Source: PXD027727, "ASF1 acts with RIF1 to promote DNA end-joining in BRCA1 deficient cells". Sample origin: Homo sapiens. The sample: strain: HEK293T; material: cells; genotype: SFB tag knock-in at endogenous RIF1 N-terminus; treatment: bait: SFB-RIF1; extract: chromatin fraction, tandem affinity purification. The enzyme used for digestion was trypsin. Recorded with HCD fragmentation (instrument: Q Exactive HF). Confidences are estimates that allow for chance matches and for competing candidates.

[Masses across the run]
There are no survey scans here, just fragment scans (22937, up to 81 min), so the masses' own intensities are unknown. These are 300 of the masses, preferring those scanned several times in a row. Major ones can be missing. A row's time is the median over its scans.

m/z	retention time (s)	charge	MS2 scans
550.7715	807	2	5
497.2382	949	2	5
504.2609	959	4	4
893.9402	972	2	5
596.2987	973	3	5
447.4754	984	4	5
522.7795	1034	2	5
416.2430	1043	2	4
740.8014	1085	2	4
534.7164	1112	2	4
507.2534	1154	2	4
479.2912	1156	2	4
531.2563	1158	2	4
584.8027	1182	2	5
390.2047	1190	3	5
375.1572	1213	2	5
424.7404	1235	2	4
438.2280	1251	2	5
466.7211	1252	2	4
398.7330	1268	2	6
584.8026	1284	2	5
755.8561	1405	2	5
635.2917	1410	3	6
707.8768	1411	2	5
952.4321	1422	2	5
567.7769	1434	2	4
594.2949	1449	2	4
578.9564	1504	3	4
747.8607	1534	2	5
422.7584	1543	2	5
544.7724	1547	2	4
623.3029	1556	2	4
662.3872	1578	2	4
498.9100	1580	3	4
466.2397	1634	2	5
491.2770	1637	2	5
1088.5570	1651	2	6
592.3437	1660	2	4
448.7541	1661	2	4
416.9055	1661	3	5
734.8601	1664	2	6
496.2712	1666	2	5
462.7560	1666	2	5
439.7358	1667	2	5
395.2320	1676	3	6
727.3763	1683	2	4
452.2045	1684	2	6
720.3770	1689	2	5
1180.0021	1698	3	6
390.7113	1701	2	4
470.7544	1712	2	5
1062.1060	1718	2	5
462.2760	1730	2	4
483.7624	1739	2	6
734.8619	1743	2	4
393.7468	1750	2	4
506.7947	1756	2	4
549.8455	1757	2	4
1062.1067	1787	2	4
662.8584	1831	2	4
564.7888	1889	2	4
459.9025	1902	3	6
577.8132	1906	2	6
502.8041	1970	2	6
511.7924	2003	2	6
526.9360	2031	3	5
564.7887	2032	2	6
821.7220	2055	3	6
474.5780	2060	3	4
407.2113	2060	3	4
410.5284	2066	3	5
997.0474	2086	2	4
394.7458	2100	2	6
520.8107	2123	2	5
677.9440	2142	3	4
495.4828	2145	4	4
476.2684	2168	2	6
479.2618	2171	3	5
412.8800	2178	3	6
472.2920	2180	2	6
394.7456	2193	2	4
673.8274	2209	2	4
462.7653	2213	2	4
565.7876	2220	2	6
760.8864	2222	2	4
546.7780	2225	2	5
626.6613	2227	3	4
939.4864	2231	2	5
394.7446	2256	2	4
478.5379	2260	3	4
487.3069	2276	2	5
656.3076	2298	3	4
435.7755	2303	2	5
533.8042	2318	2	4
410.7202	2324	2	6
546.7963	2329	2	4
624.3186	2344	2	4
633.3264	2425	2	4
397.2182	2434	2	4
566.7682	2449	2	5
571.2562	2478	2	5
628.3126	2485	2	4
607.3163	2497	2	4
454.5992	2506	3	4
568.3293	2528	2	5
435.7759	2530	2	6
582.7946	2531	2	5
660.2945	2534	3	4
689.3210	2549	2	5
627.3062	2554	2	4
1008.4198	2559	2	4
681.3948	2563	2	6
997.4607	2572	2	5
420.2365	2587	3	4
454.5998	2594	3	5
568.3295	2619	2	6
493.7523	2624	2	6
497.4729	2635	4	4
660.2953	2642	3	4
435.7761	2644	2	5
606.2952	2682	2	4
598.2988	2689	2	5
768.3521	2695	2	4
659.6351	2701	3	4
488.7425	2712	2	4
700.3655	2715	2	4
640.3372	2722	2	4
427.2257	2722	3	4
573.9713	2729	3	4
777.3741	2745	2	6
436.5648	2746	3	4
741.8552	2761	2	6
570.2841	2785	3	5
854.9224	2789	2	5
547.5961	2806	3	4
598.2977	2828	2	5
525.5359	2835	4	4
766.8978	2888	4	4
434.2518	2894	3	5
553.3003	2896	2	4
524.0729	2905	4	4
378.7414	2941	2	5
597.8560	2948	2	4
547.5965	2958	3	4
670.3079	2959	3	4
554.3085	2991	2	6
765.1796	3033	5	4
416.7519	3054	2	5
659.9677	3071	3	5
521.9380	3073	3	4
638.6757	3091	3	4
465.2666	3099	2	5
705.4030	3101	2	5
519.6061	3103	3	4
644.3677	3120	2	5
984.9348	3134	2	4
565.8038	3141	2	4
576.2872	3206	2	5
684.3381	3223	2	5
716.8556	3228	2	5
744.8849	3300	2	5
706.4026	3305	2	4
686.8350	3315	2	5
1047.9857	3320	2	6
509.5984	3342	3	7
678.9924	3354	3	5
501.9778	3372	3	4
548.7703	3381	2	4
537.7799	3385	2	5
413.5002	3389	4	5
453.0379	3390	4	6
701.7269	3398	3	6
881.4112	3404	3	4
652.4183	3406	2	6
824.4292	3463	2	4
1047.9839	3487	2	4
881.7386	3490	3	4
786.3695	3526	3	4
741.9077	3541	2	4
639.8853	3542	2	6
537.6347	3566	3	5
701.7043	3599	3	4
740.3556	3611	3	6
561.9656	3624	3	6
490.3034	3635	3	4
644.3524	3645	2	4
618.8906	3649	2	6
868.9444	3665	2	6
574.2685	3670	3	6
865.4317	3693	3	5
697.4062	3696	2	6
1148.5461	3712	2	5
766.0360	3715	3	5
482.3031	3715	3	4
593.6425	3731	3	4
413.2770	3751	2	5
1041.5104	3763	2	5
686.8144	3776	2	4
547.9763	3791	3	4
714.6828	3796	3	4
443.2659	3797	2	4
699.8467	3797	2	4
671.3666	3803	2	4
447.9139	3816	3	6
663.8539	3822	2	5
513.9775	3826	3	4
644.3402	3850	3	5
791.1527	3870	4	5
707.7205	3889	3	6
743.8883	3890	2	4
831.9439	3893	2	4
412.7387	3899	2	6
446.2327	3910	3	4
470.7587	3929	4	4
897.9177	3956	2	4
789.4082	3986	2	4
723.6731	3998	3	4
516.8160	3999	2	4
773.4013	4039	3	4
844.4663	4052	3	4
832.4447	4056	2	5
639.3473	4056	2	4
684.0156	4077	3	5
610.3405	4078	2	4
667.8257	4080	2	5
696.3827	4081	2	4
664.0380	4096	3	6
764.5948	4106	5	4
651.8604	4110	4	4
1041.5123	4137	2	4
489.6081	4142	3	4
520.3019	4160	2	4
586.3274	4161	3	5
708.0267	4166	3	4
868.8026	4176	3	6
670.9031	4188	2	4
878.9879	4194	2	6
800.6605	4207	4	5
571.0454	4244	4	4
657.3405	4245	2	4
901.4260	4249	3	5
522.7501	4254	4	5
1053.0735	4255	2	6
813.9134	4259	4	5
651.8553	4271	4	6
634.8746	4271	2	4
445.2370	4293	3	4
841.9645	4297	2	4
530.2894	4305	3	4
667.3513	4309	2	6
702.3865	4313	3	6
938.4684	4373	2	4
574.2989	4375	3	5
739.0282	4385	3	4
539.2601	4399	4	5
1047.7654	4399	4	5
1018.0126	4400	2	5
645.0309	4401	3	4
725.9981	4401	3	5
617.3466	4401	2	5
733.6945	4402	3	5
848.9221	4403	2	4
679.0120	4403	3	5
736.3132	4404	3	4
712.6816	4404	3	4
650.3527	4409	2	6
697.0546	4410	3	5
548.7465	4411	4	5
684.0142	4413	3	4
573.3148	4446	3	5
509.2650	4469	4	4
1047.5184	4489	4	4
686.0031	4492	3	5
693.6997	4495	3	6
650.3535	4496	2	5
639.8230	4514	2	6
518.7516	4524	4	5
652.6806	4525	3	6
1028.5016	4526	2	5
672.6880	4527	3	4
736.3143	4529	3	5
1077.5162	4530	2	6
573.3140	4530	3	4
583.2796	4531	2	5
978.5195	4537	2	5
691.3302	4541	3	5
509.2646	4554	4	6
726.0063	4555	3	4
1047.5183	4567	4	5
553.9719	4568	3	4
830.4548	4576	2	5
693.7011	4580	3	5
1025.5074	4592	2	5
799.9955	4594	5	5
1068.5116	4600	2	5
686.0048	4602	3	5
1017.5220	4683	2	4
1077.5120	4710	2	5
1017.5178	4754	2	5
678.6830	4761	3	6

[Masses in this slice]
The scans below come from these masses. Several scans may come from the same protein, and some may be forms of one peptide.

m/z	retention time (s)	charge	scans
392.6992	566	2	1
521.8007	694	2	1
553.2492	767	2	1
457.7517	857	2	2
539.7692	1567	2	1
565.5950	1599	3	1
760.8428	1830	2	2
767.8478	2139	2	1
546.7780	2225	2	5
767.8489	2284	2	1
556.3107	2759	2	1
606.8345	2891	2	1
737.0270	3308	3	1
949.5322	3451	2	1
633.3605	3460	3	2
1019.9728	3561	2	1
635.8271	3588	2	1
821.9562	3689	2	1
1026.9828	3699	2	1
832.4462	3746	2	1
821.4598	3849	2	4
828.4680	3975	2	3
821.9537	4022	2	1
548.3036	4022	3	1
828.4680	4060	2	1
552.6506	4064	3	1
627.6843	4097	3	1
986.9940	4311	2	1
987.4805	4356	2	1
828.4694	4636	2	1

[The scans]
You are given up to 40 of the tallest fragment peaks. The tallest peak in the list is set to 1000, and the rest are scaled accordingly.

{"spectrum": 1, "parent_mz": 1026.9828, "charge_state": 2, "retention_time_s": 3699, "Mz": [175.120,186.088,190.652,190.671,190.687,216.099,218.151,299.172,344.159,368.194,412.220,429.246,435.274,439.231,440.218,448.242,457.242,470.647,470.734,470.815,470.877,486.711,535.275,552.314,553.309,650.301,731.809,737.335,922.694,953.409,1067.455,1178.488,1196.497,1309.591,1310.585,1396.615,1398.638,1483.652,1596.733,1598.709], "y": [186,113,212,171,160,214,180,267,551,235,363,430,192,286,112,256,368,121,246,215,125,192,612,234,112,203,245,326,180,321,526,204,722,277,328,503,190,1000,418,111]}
What each peak is: 218.151 [y2 +AK], 448.242 [y4 +SE[Methyl]], 535.275 [y5 +S], 650.301 [y6 +D], 737.335 [y7 +S], 953.409 [y9 +SE], 1067.455 [y10 +N], 1196.497 [y11 +E], 1309.591 [y12 +I], 1396.615 [y13 +S], 1483.652 [y14 +S], 1596.733 [y15 +L], 344.159 [b4], 457.242 [b5 +L], 1178.488 [y11-H2O], 439.231 [b5-H2O], 440.218 [b5-NH3], 552.314 [b6-H2O], 429.246 [a5], 186.088 [int QG], 216.099 [int SQ], 299.172 [int QGL], 1310.585 [y12 13C]
Top candidate: ASQGLLSSIENSESDSSE[Methyl]AK
Probability correct: 0.85
Could also be: another sequence or form - 0.15

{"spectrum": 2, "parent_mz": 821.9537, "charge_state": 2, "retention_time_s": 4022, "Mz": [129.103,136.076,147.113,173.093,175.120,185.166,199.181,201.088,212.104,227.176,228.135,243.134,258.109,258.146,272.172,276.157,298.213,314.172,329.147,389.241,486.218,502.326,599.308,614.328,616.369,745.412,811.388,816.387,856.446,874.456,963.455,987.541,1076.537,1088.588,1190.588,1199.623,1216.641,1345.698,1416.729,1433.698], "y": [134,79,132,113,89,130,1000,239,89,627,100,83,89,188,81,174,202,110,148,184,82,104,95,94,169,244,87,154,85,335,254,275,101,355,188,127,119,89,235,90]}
What each peak is: 147.113 [y1 +K], 276.157 [y2 +E], 389.241 [y3 +I], 502.326 [y4 +L], 616.369 [y5 +N], 745.412 [y6 +E], 874.456 [y7 +Q[Deamidated]], 987.541 [y8 +L], 1088.588 [y9 +T], 1216.641 [y10 +Q], 1345.698 [y11 +E], 1416.729 [y12 +A], 227.176 [b2 +LI], 298.213 [b3 +A], 129.103 [y1-H2O], 258.146 [y2-H2O], 856.446 [y7-H2O], 1199.623 [y10-NH3], 199.181 [a2], 173.093 [int AE-CO], 201.088 [int AE], 228.135 [int NL], 243.134 [int LQ[Deamidated]], 258.109 [int EQ], 314.172 [int IAE], 329.147 [int AEQ], 486.218 [int LQ[Deamidated]EN]
Top candidate: LIAEQTLQ[Deamidated]ENLIEK
Probability correct: 0.99
Could also be: none in contention

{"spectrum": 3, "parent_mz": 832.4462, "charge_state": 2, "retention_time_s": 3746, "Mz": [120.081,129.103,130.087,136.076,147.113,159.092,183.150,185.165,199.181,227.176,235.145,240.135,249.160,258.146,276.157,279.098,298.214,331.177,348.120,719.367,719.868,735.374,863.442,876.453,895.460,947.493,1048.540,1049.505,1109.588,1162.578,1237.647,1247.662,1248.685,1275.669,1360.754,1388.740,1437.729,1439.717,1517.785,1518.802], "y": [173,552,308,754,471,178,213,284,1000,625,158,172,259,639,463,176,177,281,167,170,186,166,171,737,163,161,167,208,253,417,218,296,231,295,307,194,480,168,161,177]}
Against scan 2, this peptide measures about 20.98 Da heavier. Recurring here: scan 2's b2, b3, y1 and y2. Shifted by that mass: scan 2's y7 to 895.460, y9 to 1109.588, y10 to 1237.647, y12 to 1437.729.
What each peak is: 147.113 [y1 +K], 276.157 [y2 +E], 895.460 [y7], 1109.588 [y9 +TL], 1237.647 [y10 +Q], 1437.729 [y12 +AE], 719.367 [y12++], 227.176 [b2 +LI], 298.214 [b3 +A], 1048.540 [b9], 1162.578 [b10 +N], 1275.669 [b11 +L], 1388.740 [b12 +I], 1517.785 [b13 +E], 129.103 [y1-H2O], 130.087 [y1-NH3], 258.146 [y2-H2O], 199.181 [a2], 1247.662 [a11], 1360.754 [a12], 719.868 [y12++ 13C]
Top candidate: LIAEQTLQENLIEK and a sodium ion in place of a proton (+21.982 Da), position not fixed by the fragments
Probability correct: 0.90
Could also be: none in contention

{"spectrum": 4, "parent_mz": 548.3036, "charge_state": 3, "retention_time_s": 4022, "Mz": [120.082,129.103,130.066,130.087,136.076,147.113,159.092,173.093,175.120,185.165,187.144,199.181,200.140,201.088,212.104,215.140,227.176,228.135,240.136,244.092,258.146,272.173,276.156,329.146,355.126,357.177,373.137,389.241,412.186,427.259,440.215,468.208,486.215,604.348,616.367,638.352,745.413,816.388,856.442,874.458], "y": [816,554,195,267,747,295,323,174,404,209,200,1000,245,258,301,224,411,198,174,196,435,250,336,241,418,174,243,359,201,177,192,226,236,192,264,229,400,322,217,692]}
The same neutral mass as scan 2, at another charge and at about the same time. The peaks in common include scan 2's b2, y1, y2, y3, y5, y6 and y7.
What each peak is: 147.113 [y1 +K], 276.156 [y2 +E], 389.241 [y3 +I], 616.367 [y5 +NL], 745.413 [y6 +E], 874.458 [y7 +Q[Deamidated]], 227.176 [b2 +LI], 427.259 [b4 +AE], 129.103 [y1-H2O], 130.087 [y1-NH3], 258.146 [y2-H2O], 130.066 [y2-NH3++], 856.442 [y7-H2O], 638.352 [b6-H2O], 199.181 [a2], 173.093 [int AE-CO], 187.144 [int TL-CO], 200.140 [int NL-CO], 201.088 [int AE], 215.140 [int TL], 228.135 [int NL], 244.092 [int EN], 329.146 [int AEQ], 355.126 [int Q[Deamidated]EN-H2O], 357.177 [int ENL], 373.137 [int Q[Deamidated]EN]
Top candidate: LIAEQTLQ[Deamidated]ENLIEK
Probability correct: 0.98
Could also be: none in contention

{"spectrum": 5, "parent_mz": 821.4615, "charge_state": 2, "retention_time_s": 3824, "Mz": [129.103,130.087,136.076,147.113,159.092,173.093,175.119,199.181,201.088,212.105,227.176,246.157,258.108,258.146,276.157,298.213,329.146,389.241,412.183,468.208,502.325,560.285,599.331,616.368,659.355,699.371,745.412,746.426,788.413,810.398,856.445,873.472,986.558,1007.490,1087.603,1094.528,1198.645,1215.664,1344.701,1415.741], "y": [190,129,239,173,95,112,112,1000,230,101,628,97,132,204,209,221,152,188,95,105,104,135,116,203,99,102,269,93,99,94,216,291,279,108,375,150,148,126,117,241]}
Compared with scan 4, this peptide measures about 0.98 Da lighter. The peaks in common include scan 4's b2, y1, y2, y3, y5 and y6. Shifted by that mass: scan 4's y7 to 873.472.
What each peak is: 147.113 [y1 +K], 276.157 [y2 +E], 389.241 [y3 +I], 502.325 [y4 +L], 616.368 [y5 +N], 745.412 [y6 +E], 873.472 [y7 +Q], 986.558 [y8 +L], 1087.603 [y9 +T], 1215.664 [y10 +Q], 1344.701 [y11 +E], 1415.741 [y12 +A], 227.176 [b2 +LI], 298.213 [b3 +A], 129.103 [y1-H2O], 130.087 [y1-NH3], 258.146 [y2-H2O], 856.445 [y7-NH3], 1198.645 [y10-NH3], 699.371 [y12-H2O++], 199.181 [a2], 173.093 [int AE-CO], 201.088 [int AE], 258.108 [int EQ], 329.146 [int AEQ]
Top candidate: LIAEQTLQENLIEK
Probability correct: 0.99
Could also be: none in contention

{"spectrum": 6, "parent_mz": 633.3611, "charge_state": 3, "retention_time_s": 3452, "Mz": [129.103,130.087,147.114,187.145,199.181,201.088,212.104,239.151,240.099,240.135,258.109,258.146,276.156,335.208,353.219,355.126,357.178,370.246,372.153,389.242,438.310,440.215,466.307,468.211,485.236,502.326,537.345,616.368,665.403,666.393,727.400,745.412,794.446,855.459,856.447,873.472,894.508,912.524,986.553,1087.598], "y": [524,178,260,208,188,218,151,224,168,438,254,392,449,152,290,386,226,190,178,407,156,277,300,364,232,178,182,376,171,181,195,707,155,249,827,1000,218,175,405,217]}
Compared with scan 5, the neutral mass is about 256.15 Da heavier. Recurring here: that scan's y2, y3, y4, y5, y6, y7, y8 and y9.
What each peak is: 147.114 [y1 +K], 276.156 [y2 +E], 389.242 [y3 +I], 502.326 [y4 +L], 616.368 [y5 +N], 745.412 [y6 +E], 873.472 [y7 +Q], 986.553 [y8 +L], 1087.598 [y9 +T], 370.246 [b3 +QKL], 912.524 [b8], 129.103 [y1-H2O], 130.087 [y1-NH3], 258.146 [y2-H2O], 727.400 [y6-H2O], 855.459 [y7-H2O], 856.447 [y7-NH3], 239.151 [b2-H2O], 240.135 [b2-NH3], 353.219 [b3-NH3], 466.307 [b4-NH3], 537.345 [b5-NH3], 665.403 [b6-H2O], 794.446 [b7-NH3], 894.508 [b8-H2O], 201.088 [int AE], 240.099 [int EQ-H2O], 258.109 [int EQ], 357.178 [int ENL], 372.153 [int QEN], 485.236 [int LQEN]
Top candidate: QKLIAEQTLQENLIEK
Probability correct: 0.99
Could also be: none in contention

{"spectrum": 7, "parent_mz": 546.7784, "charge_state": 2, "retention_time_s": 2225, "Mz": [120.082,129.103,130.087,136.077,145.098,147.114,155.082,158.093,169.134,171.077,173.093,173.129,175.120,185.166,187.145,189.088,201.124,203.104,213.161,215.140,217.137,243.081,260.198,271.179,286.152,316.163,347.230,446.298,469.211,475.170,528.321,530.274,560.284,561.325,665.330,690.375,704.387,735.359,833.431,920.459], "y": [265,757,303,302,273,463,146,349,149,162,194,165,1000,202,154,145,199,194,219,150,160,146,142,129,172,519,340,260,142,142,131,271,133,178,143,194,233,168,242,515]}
What each peak is: 147.114 [y1 +K], 260.198 [y2 +I], 347.230 [y3 +S], 446.298 [y4 +V], 561.325 [y5 +D], 704.387 [y6 +E[Methyl]], 833.431 [y7 +E], 920.459 [y8 +S], 173.093 [b2 +AT], 129.103 [y1-H2O], 130.087 [y1-NH3], 155.082 [b2-H2O], 145.098 [a2], 475.170 [int SEE[Methyl]D]
Top candidate: ATSEE[Methyl]DVSIK
Probability correct: 0.60
Could also be: ATSE[Methyl]EDVSIK - 0.25

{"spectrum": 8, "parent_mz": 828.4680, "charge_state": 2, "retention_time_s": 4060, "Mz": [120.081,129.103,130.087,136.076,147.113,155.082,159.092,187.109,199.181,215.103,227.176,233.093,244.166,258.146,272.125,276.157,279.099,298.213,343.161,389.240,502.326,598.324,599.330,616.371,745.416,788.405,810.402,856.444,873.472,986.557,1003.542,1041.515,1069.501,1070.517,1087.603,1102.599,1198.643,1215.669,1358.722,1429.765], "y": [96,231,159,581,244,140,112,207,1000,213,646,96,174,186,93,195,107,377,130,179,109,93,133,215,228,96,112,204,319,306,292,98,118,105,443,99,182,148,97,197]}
Against scan 5, this peptide measures about 14.01 Da heavier. Shared peaks include scan 5's y3, y4, y5, y6, y7, y8, y9 and y10. Moved by the same mass: that scan's y11 to 1358.722, y12 to 1429.765.
What each peak is: 147.113 [y1 +K], 276.157 [y2 +E], 389.240 [y3 +I], 502.326 [y4 +L], 616.371 [y5 +N], 745.416 [y6 +E], 873.472 [y7 +Q], 986.557 [y8 +L], 1087.603 [y9 +T], 1215.669 [y10 +Q], 1358.722 [y11 +E[Methyl]], 1429.765 [y12 +A], 227.176 [b2 +LI], 298.213 [b3 +A], 129.103 [y1-H2O], 130.087 [y1-NH3], 258.146 [y2-H2O], 856.444 [y7-NH3], 1198.643 [y10-NH3], 199.181 [a2], 187.109 [int AE[Methyl]-CO], 215.103 [int AE[Methyl]], 272.125 [int E[Methyl]Q], 343.161 [int AE[Methyl]Q]
Top candidate: LIAE[Methyl]QTLQENLIEK
Probability correct: 0.90
Could also be: none in contention

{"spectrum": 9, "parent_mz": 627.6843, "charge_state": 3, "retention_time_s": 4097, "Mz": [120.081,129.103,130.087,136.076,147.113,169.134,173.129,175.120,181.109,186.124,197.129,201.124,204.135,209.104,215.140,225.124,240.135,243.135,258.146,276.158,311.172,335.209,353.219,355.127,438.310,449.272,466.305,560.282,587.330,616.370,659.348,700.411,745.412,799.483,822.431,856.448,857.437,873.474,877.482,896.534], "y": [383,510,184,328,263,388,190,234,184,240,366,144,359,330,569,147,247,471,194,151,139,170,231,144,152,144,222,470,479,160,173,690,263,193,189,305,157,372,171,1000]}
Compared with scan 6, the neutral mass is about 17.03 Da lighter. The peaks in common include scan 6's y1, y2, y5, y6 and y7. Shifted by that mass: that scan's b3 to 353.219.
What each peak is: 147.113 [y1 +K], 276.158 [y2 +E], 616.370 [y5 +NLI], 745.412 [y6 +E], 873.474 [y7 +Q], 240.135 [b2 +[Gln->pyro-Glu]-QK], 353.219 [b3 +L], 466.305 [b4 +I], 129.103 [y1-H2O], 130.087 [y1-NH3], 258.146 [y2-H2O], 856.448 [y7-NH3], 335.209 [b3-H2O], 877.482 [b8-H2O], 438.310 [a4]
Top candidate: [Gln->pyro-Glu]-QKLIAEQTLQENLIEK
Probability correct: 0.99
Could also be: none in contention

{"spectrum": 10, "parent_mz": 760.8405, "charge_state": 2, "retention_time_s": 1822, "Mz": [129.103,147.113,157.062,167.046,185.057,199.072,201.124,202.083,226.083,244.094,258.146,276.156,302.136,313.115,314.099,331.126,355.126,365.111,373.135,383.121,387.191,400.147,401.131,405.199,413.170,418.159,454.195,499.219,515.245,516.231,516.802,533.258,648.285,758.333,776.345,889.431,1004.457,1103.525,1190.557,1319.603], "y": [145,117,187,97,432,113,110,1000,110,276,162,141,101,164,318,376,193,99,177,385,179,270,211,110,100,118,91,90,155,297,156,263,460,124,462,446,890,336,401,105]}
What each peak is: 147.113 [y1 +K], 276.156 [y2 +E], 405.199 [y3 +E], 533.258 [y4 +Q], 648.285 [y5 +D], 776.345 [y6 +Q], 889.431 [y7 +I], 1004.457 [y8 +D], 1103.525 [y9 +V], 1190.557 [y10 +S], 1319.603 [y11 +E], 202.083 [b2 +SN], 331.126 [b3 +E], 418.159 [b4 +S], 129.103 [y1-H2O], 258.146 [y2-H2O], 387.191 [y3-H2O], 515.245 [y4-H2O], 516.231 [y4-NH3], 758.333 [y6-H2O], 185.057 [b2-NH3], 313.115 [b3-H2O], 314.099 [b3-NH3], 400.147 [b4-H2O], 401.131 [b4-NH3], 499.219 [b5-H2O], 226.083 [int NE-H2O], 244.094 [int NE], 302.136 [int SVD], 355.126 [int DQE-H2O], 373.135 [int DQE]
Top candidate: SNESVDIQDQEEK
Probability correct: 0.99
Could also be: none in contention

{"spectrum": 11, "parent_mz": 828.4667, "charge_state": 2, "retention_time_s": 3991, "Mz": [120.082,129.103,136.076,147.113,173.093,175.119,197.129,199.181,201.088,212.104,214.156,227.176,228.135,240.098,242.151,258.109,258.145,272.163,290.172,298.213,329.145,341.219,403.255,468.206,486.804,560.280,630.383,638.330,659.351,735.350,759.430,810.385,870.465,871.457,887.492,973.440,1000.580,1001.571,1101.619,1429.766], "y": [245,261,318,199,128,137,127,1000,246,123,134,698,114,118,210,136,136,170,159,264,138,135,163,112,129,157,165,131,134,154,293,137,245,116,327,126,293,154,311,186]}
Same precursor as scan 8. A modification may sit on another residue here, which would move the fragments between the two sites. Recurring here: that scan's b2, b3, y1 and y12.
What each peak is: 147.113 [y1 +K], 290.172 [y2 +E[Methyl]], 403.255 [y3 +I], 630.383 [y5 +NL], 759.430 [y6 +E], 887.492 [y7 +Q], 1000.580 [y8 +L], 1101.619 [y9 +T], 1429.766 [y12 +AEQ], 227.176 [b2 +LI], 298.213 [b3 +A], 129.103 [y1-H2O], 272.163 [y2-H2O], 870.465 [y7-NH3], 199.181 [a2], 173.093 [int AE-CO], 201.088 [int AE], 214.156 [int LQ-CO], 228.135 [int NL], 240.098 [int EQ-H2O], 242.151 [int LQ], 258.109 [int EQ], 329.145 [int AEQ], 341.219 [int NLI]
Top candidate: LIAEQTLQENLIE[Methyl]K
Probability correct: 0.90
Could also be: none in contention

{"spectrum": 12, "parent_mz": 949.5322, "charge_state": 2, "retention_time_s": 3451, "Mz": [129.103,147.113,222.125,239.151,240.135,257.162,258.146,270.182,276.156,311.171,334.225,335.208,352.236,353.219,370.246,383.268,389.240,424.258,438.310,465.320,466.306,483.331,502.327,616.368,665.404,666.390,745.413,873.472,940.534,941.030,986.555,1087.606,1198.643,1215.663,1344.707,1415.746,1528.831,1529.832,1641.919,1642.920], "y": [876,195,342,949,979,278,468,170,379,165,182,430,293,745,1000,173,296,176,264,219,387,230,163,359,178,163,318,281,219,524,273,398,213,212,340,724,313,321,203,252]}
Same neutral mass as scan 6, in a different charge state and at about the same time. Shared peaks include scan 6's y2, y3, y4, y5, y6, y7, y8 and y9.
What each peak is: 147.113 [y1 +K], 276.156 [y2 +E], 389.240 [y3 +I], 502.327 [y4 +L], 616.368 [y5 +N], 745.413 [y6 +E], 873.472 [y7 +Q], 986.555 [y8 +L], 1087.606 [y9 +T], 1215.663 [y10 +Q], 1344.707 [y11 +E], 1415.746 [y12 +A], 1528.831 [y13 +I], 1641.919 [y14 +L], 257.162 [b2 +QK], 370.246 [b3 +L], 483.331 [b4 +I], 129.103 [y1-H2O], 258.146 [y2-H2O], 1198.643 [y10-NH3], 239.151 [b2-H2O], 240.135 [b2-NH3], 352.236 [b3-H2O], 353.219 [b3-NH3], 465.320 [b4-H2O], 466.306 [b4-NH3], 665.404 [b6-H2O], 666.390 [b6-NH3], 940.534 [precursor-H2O++], 941.030 [precursor-NH3++], 1529.832 [y13 13C], 1642.920 [y14 13C]
Top candidate: QKLIAEQTLQENLIEK
Probability correct: 0.99
Could also be: none in contention

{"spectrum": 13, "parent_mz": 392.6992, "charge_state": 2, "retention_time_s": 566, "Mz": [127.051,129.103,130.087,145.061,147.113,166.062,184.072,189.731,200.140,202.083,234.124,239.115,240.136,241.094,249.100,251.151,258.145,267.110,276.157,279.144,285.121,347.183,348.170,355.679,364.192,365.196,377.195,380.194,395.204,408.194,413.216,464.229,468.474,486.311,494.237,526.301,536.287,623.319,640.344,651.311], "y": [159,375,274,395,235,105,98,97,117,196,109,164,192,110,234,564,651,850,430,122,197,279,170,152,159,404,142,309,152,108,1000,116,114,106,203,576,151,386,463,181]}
What each peak is: 147.113 [y1 +K], 276.157 [y2 +E], 413.216 [y3 +H], 526.301 [y4 +L], 640.344 [y5 +N], 364.192 [y6++ +S], 145.061 [b2 +GS], 129.103 [y1-H2O], 130.087 [y1-NH3], 258.145 [y2-H2O], 395.204 [y3-H2O], 623.319 [y5-NH3], 355.679 [y6-NH3++], 127.051 [b2-H2O], 241.094 [b3-H2O], 184.072 [int SN-H2O], 202.083 [int SN], 239.115 [int HE-CO], 249.100 [int HE-H2O], 251.151 [int LH], 267.110 [int HE], 365.196 [int NLH], 380.194 [int LHE], 494.237 [int NLHE]
Top candidate: GSNLHEK
Probability correct: 0.90
Could also be: none in contention

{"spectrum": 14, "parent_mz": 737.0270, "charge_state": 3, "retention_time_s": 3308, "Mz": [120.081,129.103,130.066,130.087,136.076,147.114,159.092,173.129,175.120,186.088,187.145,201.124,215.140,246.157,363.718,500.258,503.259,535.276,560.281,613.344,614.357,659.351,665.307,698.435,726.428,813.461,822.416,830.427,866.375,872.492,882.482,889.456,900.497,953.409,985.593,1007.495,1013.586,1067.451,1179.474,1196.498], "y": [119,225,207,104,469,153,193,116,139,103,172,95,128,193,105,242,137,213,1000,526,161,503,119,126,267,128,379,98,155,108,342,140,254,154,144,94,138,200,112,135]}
Against scan 1, the neutral mass is about 156.11 Da heavier. Recurring here: that scan's y5, y9, y10 and y11. Moved by the same mass: that scan's b4 to 500.258 (b5 here), b5 to 613.344 (b6 here).
What each peak is: 147.114 [y1 +K], 535.276 [y5], 866.375 [y8 +ESD], 953.409 [y9 +S], 1067.451 [y10 +N], 1196.498 [y11 +E], 500.258 [b5], 613.344 [b6 +L], 726.428 [b7 +L], 363.718 [b7++], 813.461 [b8 +S], 900.497 [b9 +S], 1013.586 [b10 +I], 129.103 [y1-H2O], 130.087 [y1-NH3], 201.124 [y2-NH3], 1179.474 [y11-NH3], 882.482 [b9-H2O], 698.435 [a7]
Top candidate: RASQGLLSSIENSESDSSE[Methyl]AK
Probability correct: 0.80
Could also be: another sequence or form - 0.20

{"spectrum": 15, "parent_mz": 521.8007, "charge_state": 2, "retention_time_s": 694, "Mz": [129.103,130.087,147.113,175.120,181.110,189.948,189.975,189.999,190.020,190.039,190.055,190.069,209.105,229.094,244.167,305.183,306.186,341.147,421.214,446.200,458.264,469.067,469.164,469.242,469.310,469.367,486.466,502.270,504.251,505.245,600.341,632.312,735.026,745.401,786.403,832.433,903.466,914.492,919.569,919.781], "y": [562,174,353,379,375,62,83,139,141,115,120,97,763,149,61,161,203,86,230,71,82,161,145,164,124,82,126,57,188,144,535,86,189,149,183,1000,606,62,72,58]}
What each peak is: 147.113 [y1 +K], 600.341 [y5], 786.403 [y7 +AD], 914.492 [y8 +K], 129.103 [y1-H2O], 130.087 [y1-NH3]
Top candidate: KKADPENIK
Probability correct: 0.99
Could also be: none in contention

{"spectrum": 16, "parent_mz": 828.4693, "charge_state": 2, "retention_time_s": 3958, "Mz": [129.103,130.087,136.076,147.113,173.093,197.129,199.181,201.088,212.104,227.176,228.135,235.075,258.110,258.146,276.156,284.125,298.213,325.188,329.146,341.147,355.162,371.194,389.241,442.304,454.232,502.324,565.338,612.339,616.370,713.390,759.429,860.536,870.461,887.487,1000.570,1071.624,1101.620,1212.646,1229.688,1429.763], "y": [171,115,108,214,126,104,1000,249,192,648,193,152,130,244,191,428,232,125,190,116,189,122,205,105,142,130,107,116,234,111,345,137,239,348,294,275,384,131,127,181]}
The same precursor as scan 8, but 2 min earlier. A modification may sit on another residue here, which would move the fragments between the two sites. Recurring here: that scan's b2, b3, y1, y2, y3, y4, y5 and y12.
What each peak is: 147.113 [y1 +K], 276.156 [y2 +E], 389.241 [y3 +I], 502.324 [y4 +L], 616.370 [y5 +N], 759.429 [y6 +E[Methyl]], 887.487 [y7 +Q], 1000.570 [y8 +L], 1101.620 [y9 +T], 1229.688 [y10 +Q], 1429.763 [y12 +AE], 227.176 [b2 +LI], 298.213 [b3 +A], 129.103 [y1-H2O], 130.087 [y1-NH3], 258.146 [y2-H2O], 870.461 [y7-NH3], 1212.646 [y10-NH3], 199.181 [a2], 173.093 [int AE-CO], 201.088 [int AE], 228.135 [int NL], 258.110 [int EQ], 329.146 [int AEQ], 371.194 [int E[Methyl]NL]
Top candidate: LIAEQTLQE[Methyl]NLIEK
Probability correct: 0.90
Could also be: none in contention

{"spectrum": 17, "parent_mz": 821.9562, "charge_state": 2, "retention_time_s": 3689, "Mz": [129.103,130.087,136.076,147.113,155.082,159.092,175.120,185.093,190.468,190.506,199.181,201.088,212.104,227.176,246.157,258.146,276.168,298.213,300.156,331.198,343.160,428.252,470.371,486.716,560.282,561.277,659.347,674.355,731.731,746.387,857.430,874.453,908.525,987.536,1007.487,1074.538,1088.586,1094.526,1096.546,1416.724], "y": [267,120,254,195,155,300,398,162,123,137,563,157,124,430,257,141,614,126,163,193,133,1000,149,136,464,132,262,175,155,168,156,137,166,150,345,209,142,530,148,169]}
The same precursor as scan 2, but 6 min earlier. A modification may sit on another residue here, which would move the fragments between the two sites. The peaks in common include that scan's b2, b3, y1, y7, y8, y9 and y12.
What each peak is: 147.113 [y1 +K], 874.453 [y7], 987.536 [y8 +L], 1088.586 [y9 +T], 1416.724 [y12 +AEQ], 227.176 [b2 +LI], 298.213 [b3 +A], 129.103 [y1-H2O], 130.087 [y1-NH3], 258.146 [y2-H2O], 857.430 [y7-NH3], 199.181 [a2]
Top candidate: LIAEQTLQEN[Deamidated]LIEK
Probability correct: 0.95
Could also be: none in contention

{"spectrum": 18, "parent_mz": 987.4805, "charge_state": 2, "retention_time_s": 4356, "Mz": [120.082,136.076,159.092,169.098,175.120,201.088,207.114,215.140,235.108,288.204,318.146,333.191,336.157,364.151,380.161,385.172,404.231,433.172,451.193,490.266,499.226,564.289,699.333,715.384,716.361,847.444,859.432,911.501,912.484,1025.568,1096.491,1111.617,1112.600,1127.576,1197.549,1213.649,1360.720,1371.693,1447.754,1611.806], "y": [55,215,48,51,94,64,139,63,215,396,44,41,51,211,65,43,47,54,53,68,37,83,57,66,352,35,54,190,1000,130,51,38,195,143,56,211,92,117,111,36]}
What each peak is: 175.120 [y1 +R], 288.204 [y2 +L], 490.266 [y4 +SN[Deamidated]], 716.361 [y6 +PE], 912.484 [y8 +PV], 1025.568 [y9 +L], 1112.600 [y10 +S], 1213.649 [y11 +T], 1360.720 [y12 +F], 1447.754 [y13 +S], 235.108 [b2 +YA], 364.151 [b3 +E], 699.333 [y6-NH3], 207.114 [a2], 336.157 [a3], 201.088 [int AE], 120.082 [imm. F], 136.076 [imm. Y]
Top candidate: YAEYSFTSLPVPESN[Deamidated]LR
Probability correct: 0.99
Could also be: none in contention

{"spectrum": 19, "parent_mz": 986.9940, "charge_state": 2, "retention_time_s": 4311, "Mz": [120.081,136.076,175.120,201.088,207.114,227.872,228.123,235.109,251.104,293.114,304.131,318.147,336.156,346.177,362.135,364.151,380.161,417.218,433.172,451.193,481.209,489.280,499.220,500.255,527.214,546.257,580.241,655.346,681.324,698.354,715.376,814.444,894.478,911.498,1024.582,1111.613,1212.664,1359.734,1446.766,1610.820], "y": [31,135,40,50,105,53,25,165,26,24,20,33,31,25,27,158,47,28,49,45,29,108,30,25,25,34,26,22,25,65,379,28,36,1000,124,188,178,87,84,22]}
Relative to scan 18, the neutral mass is about 0.97 Da lighter. Shared peaks include scan 18's b2, b3 and y1. Shifted by that mass: scan 18's y4 to 489.280, y6 to 715.376, y8 to 911.498, y9 to 1024.582, y10 to 1111.613.
What each peak is: 175.120 [y1 +R], 489.280 [y4 +SNL], 715.376 [y6 +PE], 814.444 [y7 +V], 911.498 [y8 +P], 1024.582 [y9 +L], 1111.613 [y10 +S], 1212.664 [y11 +T], 1359.734 [y12 +F], 1446.766 [y13 +S], 235.109 [b2 +YA], 364.151 [b3 +E], 527.214 [b4 +Y], 698.354 [y6-NH3], 894.478 [y8-NH3], 207.114 [a2], 336.156 [a3], 499.220 [a4], 201.088 [int AE], 251.104 [int YS], 293.114 [int EY], 120.081 [imm. F], 136.076 [imm. Y]
Top candidate: YAEYSFTSLPVPESNLR
Probability correct: 0.99
Could also be: none in contention

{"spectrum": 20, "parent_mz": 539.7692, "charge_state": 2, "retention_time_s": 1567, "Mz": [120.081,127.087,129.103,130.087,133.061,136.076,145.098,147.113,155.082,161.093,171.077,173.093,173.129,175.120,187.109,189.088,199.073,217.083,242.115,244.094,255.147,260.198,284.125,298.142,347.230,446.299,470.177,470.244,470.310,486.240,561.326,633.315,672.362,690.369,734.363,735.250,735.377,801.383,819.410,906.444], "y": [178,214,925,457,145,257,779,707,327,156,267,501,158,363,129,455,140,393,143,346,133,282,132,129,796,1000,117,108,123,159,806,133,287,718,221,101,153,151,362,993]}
What each peak is: 147.113 [y1 +K], 260.198 [y2 +I], 347.230 [y3 +S], 446.299 [y4 +V], 561.326 [y5 +D], 690.369 [y6 +E], 819.410 [y7 +E], 906.444 [y8 +S], 173.093 [b2 +AT], 129.103 [y1-H2O], 130.087 [y1-NH3], 672.362 [y6-H2O], 155.082 [b2-H2O], 242.115 [b3-H2O], 145.098 [a2], 161.093 [int TS-CO], 171.077 [int TS-H2O], 187.109 [int VS], 189.088 [int TS], 199.073 [int SE-H2O], 217.083 [int SE]
Top candidate: ATSEEDVSIK
Probability correct: 0.99
Could also be: none in contention

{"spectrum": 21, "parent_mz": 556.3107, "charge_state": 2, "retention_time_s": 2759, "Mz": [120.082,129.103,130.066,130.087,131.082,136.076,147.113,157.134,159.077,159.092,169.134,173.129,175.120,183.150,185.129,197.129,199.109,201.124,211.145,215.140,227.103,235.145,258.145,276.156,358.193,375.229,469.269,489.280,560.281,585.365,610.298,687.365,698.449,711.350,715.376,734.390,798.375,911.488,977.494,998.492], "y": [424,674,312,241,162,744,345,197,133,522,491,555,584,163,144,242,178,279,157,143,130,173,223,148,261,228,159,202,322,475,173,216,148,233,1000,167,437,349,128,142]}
Compared with scan 19, the neutral mass is about 861.37 Da lighter. The peaks in common include that scan's y1, y4 and y6.
What each peak is: 175.120 [y1 +R], 489.280 [y4 +SNL], 715.376 [y6 +PE], 358.193 [y6++], 201.124 [b2 +SL], 173.129 [a2]
Top candidate: SLPVPESNLR
Probability correct: 0.70
Could also be: another sequence or form - 0.30

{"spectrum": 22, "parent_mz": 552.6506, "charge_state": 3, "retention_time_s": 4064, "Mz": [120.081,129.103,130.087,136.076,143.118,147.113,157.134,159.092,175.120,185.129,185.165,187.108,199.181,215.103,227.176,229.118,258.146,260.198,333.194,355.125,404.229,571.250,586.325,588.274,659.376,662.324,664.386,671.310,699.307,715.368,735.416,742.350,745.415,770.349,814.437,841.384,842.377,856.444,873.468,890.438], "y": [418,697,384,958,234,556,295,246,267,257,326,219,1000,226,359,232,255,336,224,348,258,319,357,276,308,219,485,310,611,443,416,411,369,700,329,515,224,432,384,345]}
What each peak is: 147.113 [y1 +K], 745.415 [y6], 873.468 [y7 +Q], 227.176 [b2 +LI], 129.103 [y1-H2O], 130.087 [y1-NH3], 258.146 [y2-H2O], 856.444 [y7-NH3], 199.181 [a2]
Top candidate: LIAE[Methyl]QTLQENLIEK
Probability correct: 0.35
Could also be: another sequence or form - 0.65

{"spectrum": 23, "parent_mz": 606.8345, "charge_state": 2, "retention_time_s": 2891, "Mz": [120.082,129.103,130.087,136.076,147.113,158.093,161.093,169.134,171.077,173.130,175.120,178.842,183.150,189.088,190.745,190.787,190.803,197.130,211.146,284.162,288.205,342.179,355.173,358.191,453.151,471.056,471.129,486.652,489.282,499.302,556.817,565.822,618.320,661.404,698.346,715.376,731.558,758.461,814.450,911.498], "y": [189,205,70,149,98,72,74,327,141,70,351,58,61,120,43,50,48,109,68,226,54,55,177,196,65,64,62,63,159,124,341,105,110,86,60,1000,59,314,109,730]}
Against scan 19, the neutral mass is about 760.32 Da lighter. Shared peaks include that scan's y1, y4, y6, y7 and y8.
What each peak is: 175.120 [y1 +R], 288.205 [y2 +L], 489.282 [y4 +SN], 618.320 [y5 +E], 715.376 [y6 +P], 358.191 [y6++], 814.450 [y7 +V], 911.498 [y8 +P], 189.088 [b2 +TS], 158.093 [y1-NH3], 698.346 [y6-NH3], 171.077 [b2-H2O], 284.162 [b3-H2O], 161.093 [a2], 169.134 [int PV-CO], 183.150 [int LP-CO], 197.130 [int PV], 211.146 [int LP]
Top candidate: TSLPVPESNLR
Probability correct: 0.99
Could also be: none in contention

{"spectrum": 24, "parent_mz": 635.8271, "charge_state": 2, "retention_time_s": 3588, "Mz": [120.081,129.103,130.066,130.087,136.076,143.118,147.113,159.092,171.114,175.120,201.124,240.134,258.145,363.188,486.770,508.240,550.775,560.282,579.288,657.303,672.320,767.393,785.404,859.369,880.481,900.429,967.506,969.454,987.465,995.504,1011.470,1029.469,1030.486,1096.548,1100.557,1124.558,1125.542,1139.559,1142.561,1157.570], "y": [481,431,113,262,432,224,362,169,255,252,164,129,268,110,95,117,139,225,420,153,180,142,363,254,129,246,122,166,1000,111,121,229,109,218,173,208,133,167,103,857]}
What each peak is: 147.113 [y1 +K], 363.188 [y3 +SE], 900.429 [y8], 987.465 [y9 +S], 1100.557 [y10 +I], 550.775 [y10++], 1157.570 [y11 +G], 579.288 [y11++], 171.114 [b2 +IG], 508.240 [b5 +ISD[Cation:Na]], 995.504 [b10], 1124.558 [b11 +E], 129.103 [y1-H2O], 130.087 [y1-NH3], 258.145 [y2-H2O], 969.454 [y9-H2O], 1139.559 [y11-H2O], 143.118 [a2], 967.506 [a10], 1096.548 [a11], 201.124 [int IS]
Top candidate: IGISDISSLSEK, carrying a sodium ion in place of a proton (+21.982 Da) at an undetermined site
Probability correct: 0.90
Could also be: none in contention

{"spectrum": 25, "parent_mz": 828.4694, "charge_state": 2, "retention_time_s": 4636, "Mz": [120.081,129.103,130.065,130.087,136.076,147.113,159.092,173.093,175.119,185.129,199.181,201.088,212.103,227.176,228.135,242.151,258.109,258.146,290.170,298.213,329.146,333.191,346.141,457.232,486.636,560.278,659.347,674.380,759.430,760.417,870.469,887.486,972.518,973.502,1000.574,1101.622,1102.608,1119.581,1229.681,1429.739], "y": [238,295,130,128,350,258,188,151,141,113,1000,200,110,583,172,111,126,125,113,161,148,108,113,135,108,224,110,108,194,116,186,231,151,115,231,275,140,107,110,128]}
The same precursor as scan 16, but 11 min later. A modification may sit on another residue here, which would move the fragments between the two sites. Recurring here: scan 16's b2, b3, y1, y6, y7, y8, y9 and y10.
What each peak is: 147.113 [y1 +K], 290.170 [y2 +E[Methyl]], 759.430 [y6], 887.486 [y7 +Q], 1000.574 [y8 +L], 1101.622 [y9 +T], 1229.681 [y10 +Q], 227.176 [b2 +LI], 298.213 [b3 +A], 129.103 [y1-H2O], 130.087 [y1-NH3], 870.469 [y7-NH3], 199.181 [a2], 173.093 [int AE-CO], 185.129 [int IA], 201.088 [int AE], 228.135 [int NL], 242.151 [int LQ], 258.109 [int EQ], 329.146 [int AEQ]
Top candidate: LIAEQTLQENLIE[Methyl]K
Probability correct: 0.55
Could also be: LIAEQTLQE[Methyl]NLIEK - 0.35; another sequence or form - 0.10

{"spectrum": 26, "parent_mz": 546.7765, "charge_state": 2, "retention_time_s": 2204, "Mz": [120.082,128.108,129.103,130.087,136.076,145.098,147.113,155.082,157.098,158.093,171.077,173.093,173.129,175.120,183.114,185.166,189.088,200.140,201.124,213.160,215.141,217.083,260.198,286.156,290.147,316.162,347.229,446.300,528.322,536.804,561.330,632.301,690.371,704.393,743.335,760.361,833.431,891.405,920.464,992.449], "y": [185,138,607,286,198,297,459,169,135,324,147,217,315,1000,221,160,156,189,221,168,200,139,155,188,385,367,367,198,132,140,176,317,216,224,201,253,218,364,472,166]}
Against scan 20, this peptide measures about 14.01 Da heavier. The peaks in common include scan 20's b2, y1, y2, y3, y4, y5 and y6. Moved by the same mass: scan 20's y7 to 833.431, y8 to 920.464.
What each peak is: 147.113 [y1 +K], 260.198 [y2 +I], 347.229 [y3 +S], 446.300 [y4 +V], 561.330 [y5 +D], 690.371 [y6 +E], 833.431 [y7 +E[Methyl]], 920.464 [y8 +S], 173.093 [b2 +AT], 129.103 [y1-H2O], 130.087 [y1-NH3], 155.082 [b2-H2O], 145.098 [a2]
Top candidate: ATSE[Methyl]EDVSIK
Probability correct: 0.65
Could also be: ATSEE[Methyl]DVSIK - 0.25

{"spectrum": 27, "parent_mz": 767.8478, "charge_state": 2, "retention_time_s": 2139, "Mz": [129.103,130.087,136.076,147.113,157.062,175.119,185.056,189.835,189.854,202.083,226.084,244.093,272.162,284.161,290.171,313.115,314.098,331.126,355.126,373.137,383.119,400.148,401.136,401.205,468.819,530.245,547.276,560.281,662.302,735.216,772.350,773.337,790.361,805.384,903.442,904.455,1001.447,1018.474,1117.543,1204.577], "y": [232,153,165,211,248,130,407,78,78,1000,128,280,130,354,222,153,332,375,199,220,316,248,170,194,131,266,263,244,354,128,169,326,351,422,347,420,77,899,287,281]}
Relative to scan 10, the neutral mass is about 14.01 Da heavier. Recurring here: that scan's b2, b3 and y1. Moved by the same mass: scan 10's y2 to 290.171, y4 to 547.276, y5 to 662.302, y6 to 790.361, y7 to 903.442.
What each peak is: 147.113 [y1 +K], 290.171 [y2 +E[Methyl]], 547.276 [y4 +QE], 662.302 [y5 +D], 790.361 [y6 +Q], 903.442 [y7 +I], 1018.474 [y8 +D], 1117.543 [y9 +V], 1204.577 [y10 +S], 202.083 [b2 +SN], 331.126 [b3 +E], 129.103 [y1-H2O], 130.087 [y1-NH3], 272.162 [y2-H2O], 401.205 [y3-H2O], 530.245 [y4-NH3], 772.350 [y6-H2O], 773.337 [y6-NH3], 1001.447 [y8-NH3], 185.056 [b2-NH3], 313.115 [b3-H2O], 314.098 [b3-NH3], 400.148 [b4-H2O], 401.136 [b4-NH3], 226.084 [int NE-H2O], 244.093 [int NE], 355.126 [int DQE-H2O], 373.137 [int DQE]
Top candidate: SNESVDIQDQEE[Methyl]K
Probability correct: 0.90
Could also be: none in contention

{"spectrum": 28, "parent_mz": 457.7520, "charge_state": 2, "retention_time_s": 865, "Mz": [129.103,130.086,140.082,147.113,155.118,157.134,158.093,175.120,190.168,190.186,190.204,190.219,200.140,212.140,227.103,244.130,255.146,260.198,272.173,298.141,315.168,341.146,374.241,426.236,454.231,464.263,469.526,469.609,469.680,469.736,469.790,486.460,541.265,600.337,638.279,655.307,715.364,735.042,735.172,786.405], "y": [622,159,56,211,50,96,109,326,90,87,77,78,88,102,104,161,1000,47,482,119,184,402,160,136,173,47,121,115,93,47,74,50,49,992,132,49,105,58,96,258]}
Relative to scan 15, this peptide measures about 128.10 Da lighter. Shared peaks include scan 15's y1, y5 and y7.
What each peak is: 147.113 [y1 +K], 260.198 [y2 +I], 374.241 [y3 +N], 600.337 [y5 +PE], 715.364 [y6 +D], 786.405 [y7 +A], 200.140 [b2 +KA], 315.168 [b3 +D], 541.265 [b5 +PE], 655.307 [b6 +N], 129.103 [y1-H2O], 130.086 [y1-NH3], 298.141 [b3-NH3], 638.279 [b6-NH3], 341.146 [int PEN], 454.231 [int PENI]
Top candidate: KADPENIK
Probability correct: 0.99
Could also be: none in contention

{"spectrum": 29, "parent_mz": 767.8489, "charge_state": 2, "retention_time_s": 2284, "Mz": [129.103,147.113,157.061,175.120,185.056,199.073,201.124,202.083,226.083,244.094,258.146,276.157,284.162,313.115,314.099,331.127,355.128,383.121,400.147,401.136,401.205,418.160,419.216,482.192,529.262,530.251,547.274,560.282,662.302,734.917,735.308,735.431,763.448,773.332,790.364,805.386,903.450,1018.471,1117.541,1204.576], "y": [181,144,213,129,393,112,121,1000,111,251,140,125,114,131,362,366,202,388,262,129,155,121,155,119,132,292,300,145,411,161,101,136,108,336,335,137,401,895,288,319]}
Same precursor as scan 27, but 2 min later. A modification may sit on another residue here, which would move the fragments between the two sites. Shared peaks include that scan's y1, y4, y5, y6, y7, y8, y9 and y10.
What each peak is: 147.113 [y1 +K], 276.157 [y2 +E], 419.216 [y3 +E[Methyl]], 547.274 [y4 +Q], 662.302 [y5 +D], 790.364 [y6 +Q], 903.450 [y7 +I], 1018.471 [y8 +D], 1117.541 [y9 +V], 1204.576 [y10 +S], 202.083 [b2 +SN], 331.127 [b3 +E], 418.160 [b4 +S], 129.103 [y1-H2O], 258.146 [y2-H2O], 401.205 [y3-H2O], 529.262 [y4-H2O], 530.251 [y4-NH3], 773.332 [y6-NH3], 185.056 [b2-NH3], 313.115 [b3-H2O], 314.099 [b3-NH3], 400.147 [b4-H2O], 401.136 [b4-NH3], 226.083 [int NE-H2O], 244.094 [int NE]
Top candidate: SNESVDIQDQE[Methyl]EK
Probability correct: 0.90
Could also be: none in contention

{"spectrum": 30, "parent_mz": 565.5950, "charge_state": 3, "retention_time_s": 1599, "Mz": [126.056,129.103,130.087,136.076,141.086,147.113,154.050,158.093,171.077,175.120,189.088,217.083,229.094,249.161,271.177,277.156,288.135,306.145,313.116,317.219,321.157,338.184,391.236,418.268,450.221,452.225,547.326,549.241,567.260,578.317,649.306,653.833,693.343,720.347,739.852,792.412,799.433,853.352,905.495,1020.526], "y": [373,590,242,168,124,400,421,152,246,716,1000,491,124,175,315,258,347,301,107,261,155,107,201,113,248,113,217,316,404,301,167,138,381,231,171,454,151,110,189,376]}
What each peak is: 147.113 [y1 +K], 450.221 [y4 +SSE], 578.317 [y5 +K], 693.343 [y6 +D], 792.412 [y7 +V], 905.495 [y8 +I], 1020.526 [y9 +D], 653.833 [y12++ +GTQ], 739.852 [y14++ +GD], 217.083 [b2 +SE], 129.103 [y1-H2O], 130.087 [y1-NH3], 189.088 [a2]
Top candidate: SEGDGTQDIVDKSSEK
Probability correct: 0.99
Could also be: none in contention

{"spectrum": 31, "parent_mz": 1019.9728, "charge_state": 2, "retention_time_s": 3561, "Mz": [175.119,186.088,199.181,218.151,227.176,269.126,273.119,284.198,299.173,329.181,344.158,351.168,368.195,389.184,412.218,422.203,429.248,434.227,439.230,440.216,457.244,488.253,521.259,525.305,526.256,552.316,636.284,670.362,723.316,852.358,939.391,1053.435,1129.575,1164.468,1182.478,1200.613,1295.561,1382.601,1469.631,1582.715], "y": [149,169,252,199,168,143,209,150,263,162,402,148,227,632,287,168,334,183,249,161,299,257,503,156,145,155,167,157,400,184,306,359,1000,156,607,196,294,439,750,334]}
Compared with scan 1, this peptide measures about 14.02 Da lighter. Recurring here: that scan's b4, b5 and y2. Moved by the same mass: scan 1's y4 to 434.227, y5 to 521.259, y6 to 636.284, y7 to 723.316, y9 to 939.391.
What each peak is: 218.151 [y2 +AK], 434.227 [y4 +SE], 521.259 [y5 +S], 636.284 [y6 +D], 723.316 [y7 +S], 852.358 [y8 +E], 939.391 [y9 +S], 1053.435 [y10 +N], 1182.478 [y11 +E], 1295.561 [y12 +I], 1382.601 [y13 +S], 1469.631 [y14 +S], 1582.715 [y15 +L], 344.158 [b4], 457.244 [b5 +L], 329.181 [y3-H2O], 1164.468 [y11-H2O], 269.126 [b3-H2O], 439.230 [b5-H2O], 440.216 [b5-NH3], 552.316 [b6-H2O], 429.248 [a5], 186.088 [int QG], 199.181 [int LL-CO], 227.176 [int LL], 273.119 [int SQG], 284.198 [int GLL], 299.173 [int QGL]
Top candidate: ASQGLLSSIENSESDSSEAK
Probability correct: 0.99
Could also be: none in contention

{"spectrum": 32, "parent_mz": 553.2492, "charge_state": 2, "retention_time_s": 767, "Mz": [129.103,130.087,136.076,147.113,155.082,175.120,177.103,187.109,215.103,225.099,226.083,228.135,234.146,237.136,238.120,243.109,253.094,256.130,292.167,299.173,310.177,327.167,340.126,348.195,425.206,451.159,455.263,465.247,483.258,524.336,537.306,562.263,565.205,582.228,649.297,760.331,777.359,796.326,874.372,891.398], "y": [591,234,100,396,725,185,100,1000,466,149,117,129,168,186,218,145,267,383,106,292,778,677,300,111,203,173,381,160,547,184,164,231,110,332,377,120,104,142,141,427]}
What each peak is: 147.113 [y1 +K], 310.177 [y2 +Y], 425.206 [y3 +D], 562.263 [y4 +H], 649.297 [y5 +S], 777.359 [y6 +Q], 891.398 [y7 +N], 215.103 [b2 +AE[Methyl]], 796.326 [b7], 129.103 [y1-H2O], 130.087 [y1-NH3], 292.167 [y2-H2O], 760.331 [y6-NH3], 874.372 [y7-NH3], 187.109 [a2], 225.099 [int SH], 243.109 [int NQ], 253.094 [int HD], 340.126 [int SHD], 136.076 [imm. Y]
Top candidate: AE[Methyl]NQSHDYK
Probability correct: 0.90
Could also be: none in contention

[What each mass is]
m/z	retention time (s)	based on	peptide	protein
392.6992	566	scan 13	GSNLHEK	RIF1
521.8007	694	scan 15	KKADPENIK	RIF1
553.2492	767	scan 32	AE[Methyl]NQSHDYK	RIF1
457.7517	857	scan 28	KADPENIK	RIF1
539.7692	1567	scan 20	ATSEEDVSIK	RIF1
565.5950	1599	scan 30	SEGDGTQDIVDKSSEK	RIF1
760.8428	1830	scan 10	SNESVDIQDQEEK	RIF1
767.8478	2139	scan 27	SNESVDIQDQEE[Methyl]K	RIF1
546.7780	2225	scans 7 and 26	ATSE[Methyl]EDVSIK (site uncertain)	RIF1
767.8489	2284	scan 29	SNESVDIQDQE[Methyl]EK	RIF1
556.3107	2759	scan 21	SLPVPESNLR (uncertain)	RIF1, if the peptide is right
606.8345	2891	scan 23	TSLPVPESNLR	RIF1
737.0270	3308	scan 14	RASQGLLSSIENSESDSSE[Methyl]AK (uncertain)	RIF1, if the peptide is right
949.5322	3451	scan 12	QKLIAEQTLQENLIEK	RIF1
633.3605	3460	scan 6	QKLIAEQTLQENLIEK	RIF1
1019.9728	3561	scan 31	ASQGLLSSIENSESDSSEAK	RIF1
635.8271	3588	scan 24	IGISDISSLSEK with a sodium ion in place of a proton (+21.982 Da); the site is not settled	RIF1
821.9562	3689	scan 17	LIAEQTLQEN[Deamidated]LIEK	RIF1
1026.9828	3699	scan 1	ASQGLLSSIENSESDSSE[Methyl]AK	RIF1
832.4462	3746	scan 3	LIAEQTLQENLIEK plus a sodium ion in place of a proton (+21.982 Da), site not determined	RIF1
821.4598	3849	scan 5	LIAEQTLQENLIEK	RIF1
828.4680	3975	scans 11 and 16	LIAEQTLQENLIE[Methyl]K	RIF1
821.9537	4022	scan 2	LIAEQTLQ[Deamidated]ENLIEK	RIF1
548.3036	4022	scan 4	LIAEQTLQ[Deamidated]ENLIEK	RIF1
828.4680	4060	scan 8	LIAE[Methyl]QTLQENLIEK	RIF1
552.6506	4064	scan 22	LIAE[Methyl]QTLQENLIEK (only a guess)	RIF1, if the peptide is right
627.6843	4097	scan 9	[Gln->pyro-Glu]-QKLIAEQTLQENLIEK	RIF1
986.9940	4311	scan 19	YAEYSFTSLPVPESNLR	RIF1
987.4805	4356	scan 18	YAEYSFTSLPVPESN[Deamidated]LR	RIF1
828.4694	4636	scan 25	LIAEQTLQENLIE[Methyl]K (site uncertain)	RIF1

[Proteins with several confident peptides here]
- Scans 1, 2, 3, 4, 5, 6, 7, 8, 9, 10, 11, 12, 13, 15, 16, 17, 18, 19, 20, 23, 24, 25, 26, 27, 28, 29, 30, 31 and 32: 13 peptides of Telomere-associated protein RIF1 (RIF1, Q5UIP0). These scans cover residues 1466-1488, 1504-1528, 1541-1560, 1576-1588, 1597-1615, 1659-1675 and 1700-1711 of its 2472 residues. Scans 14, 21 and 22 may belong here too.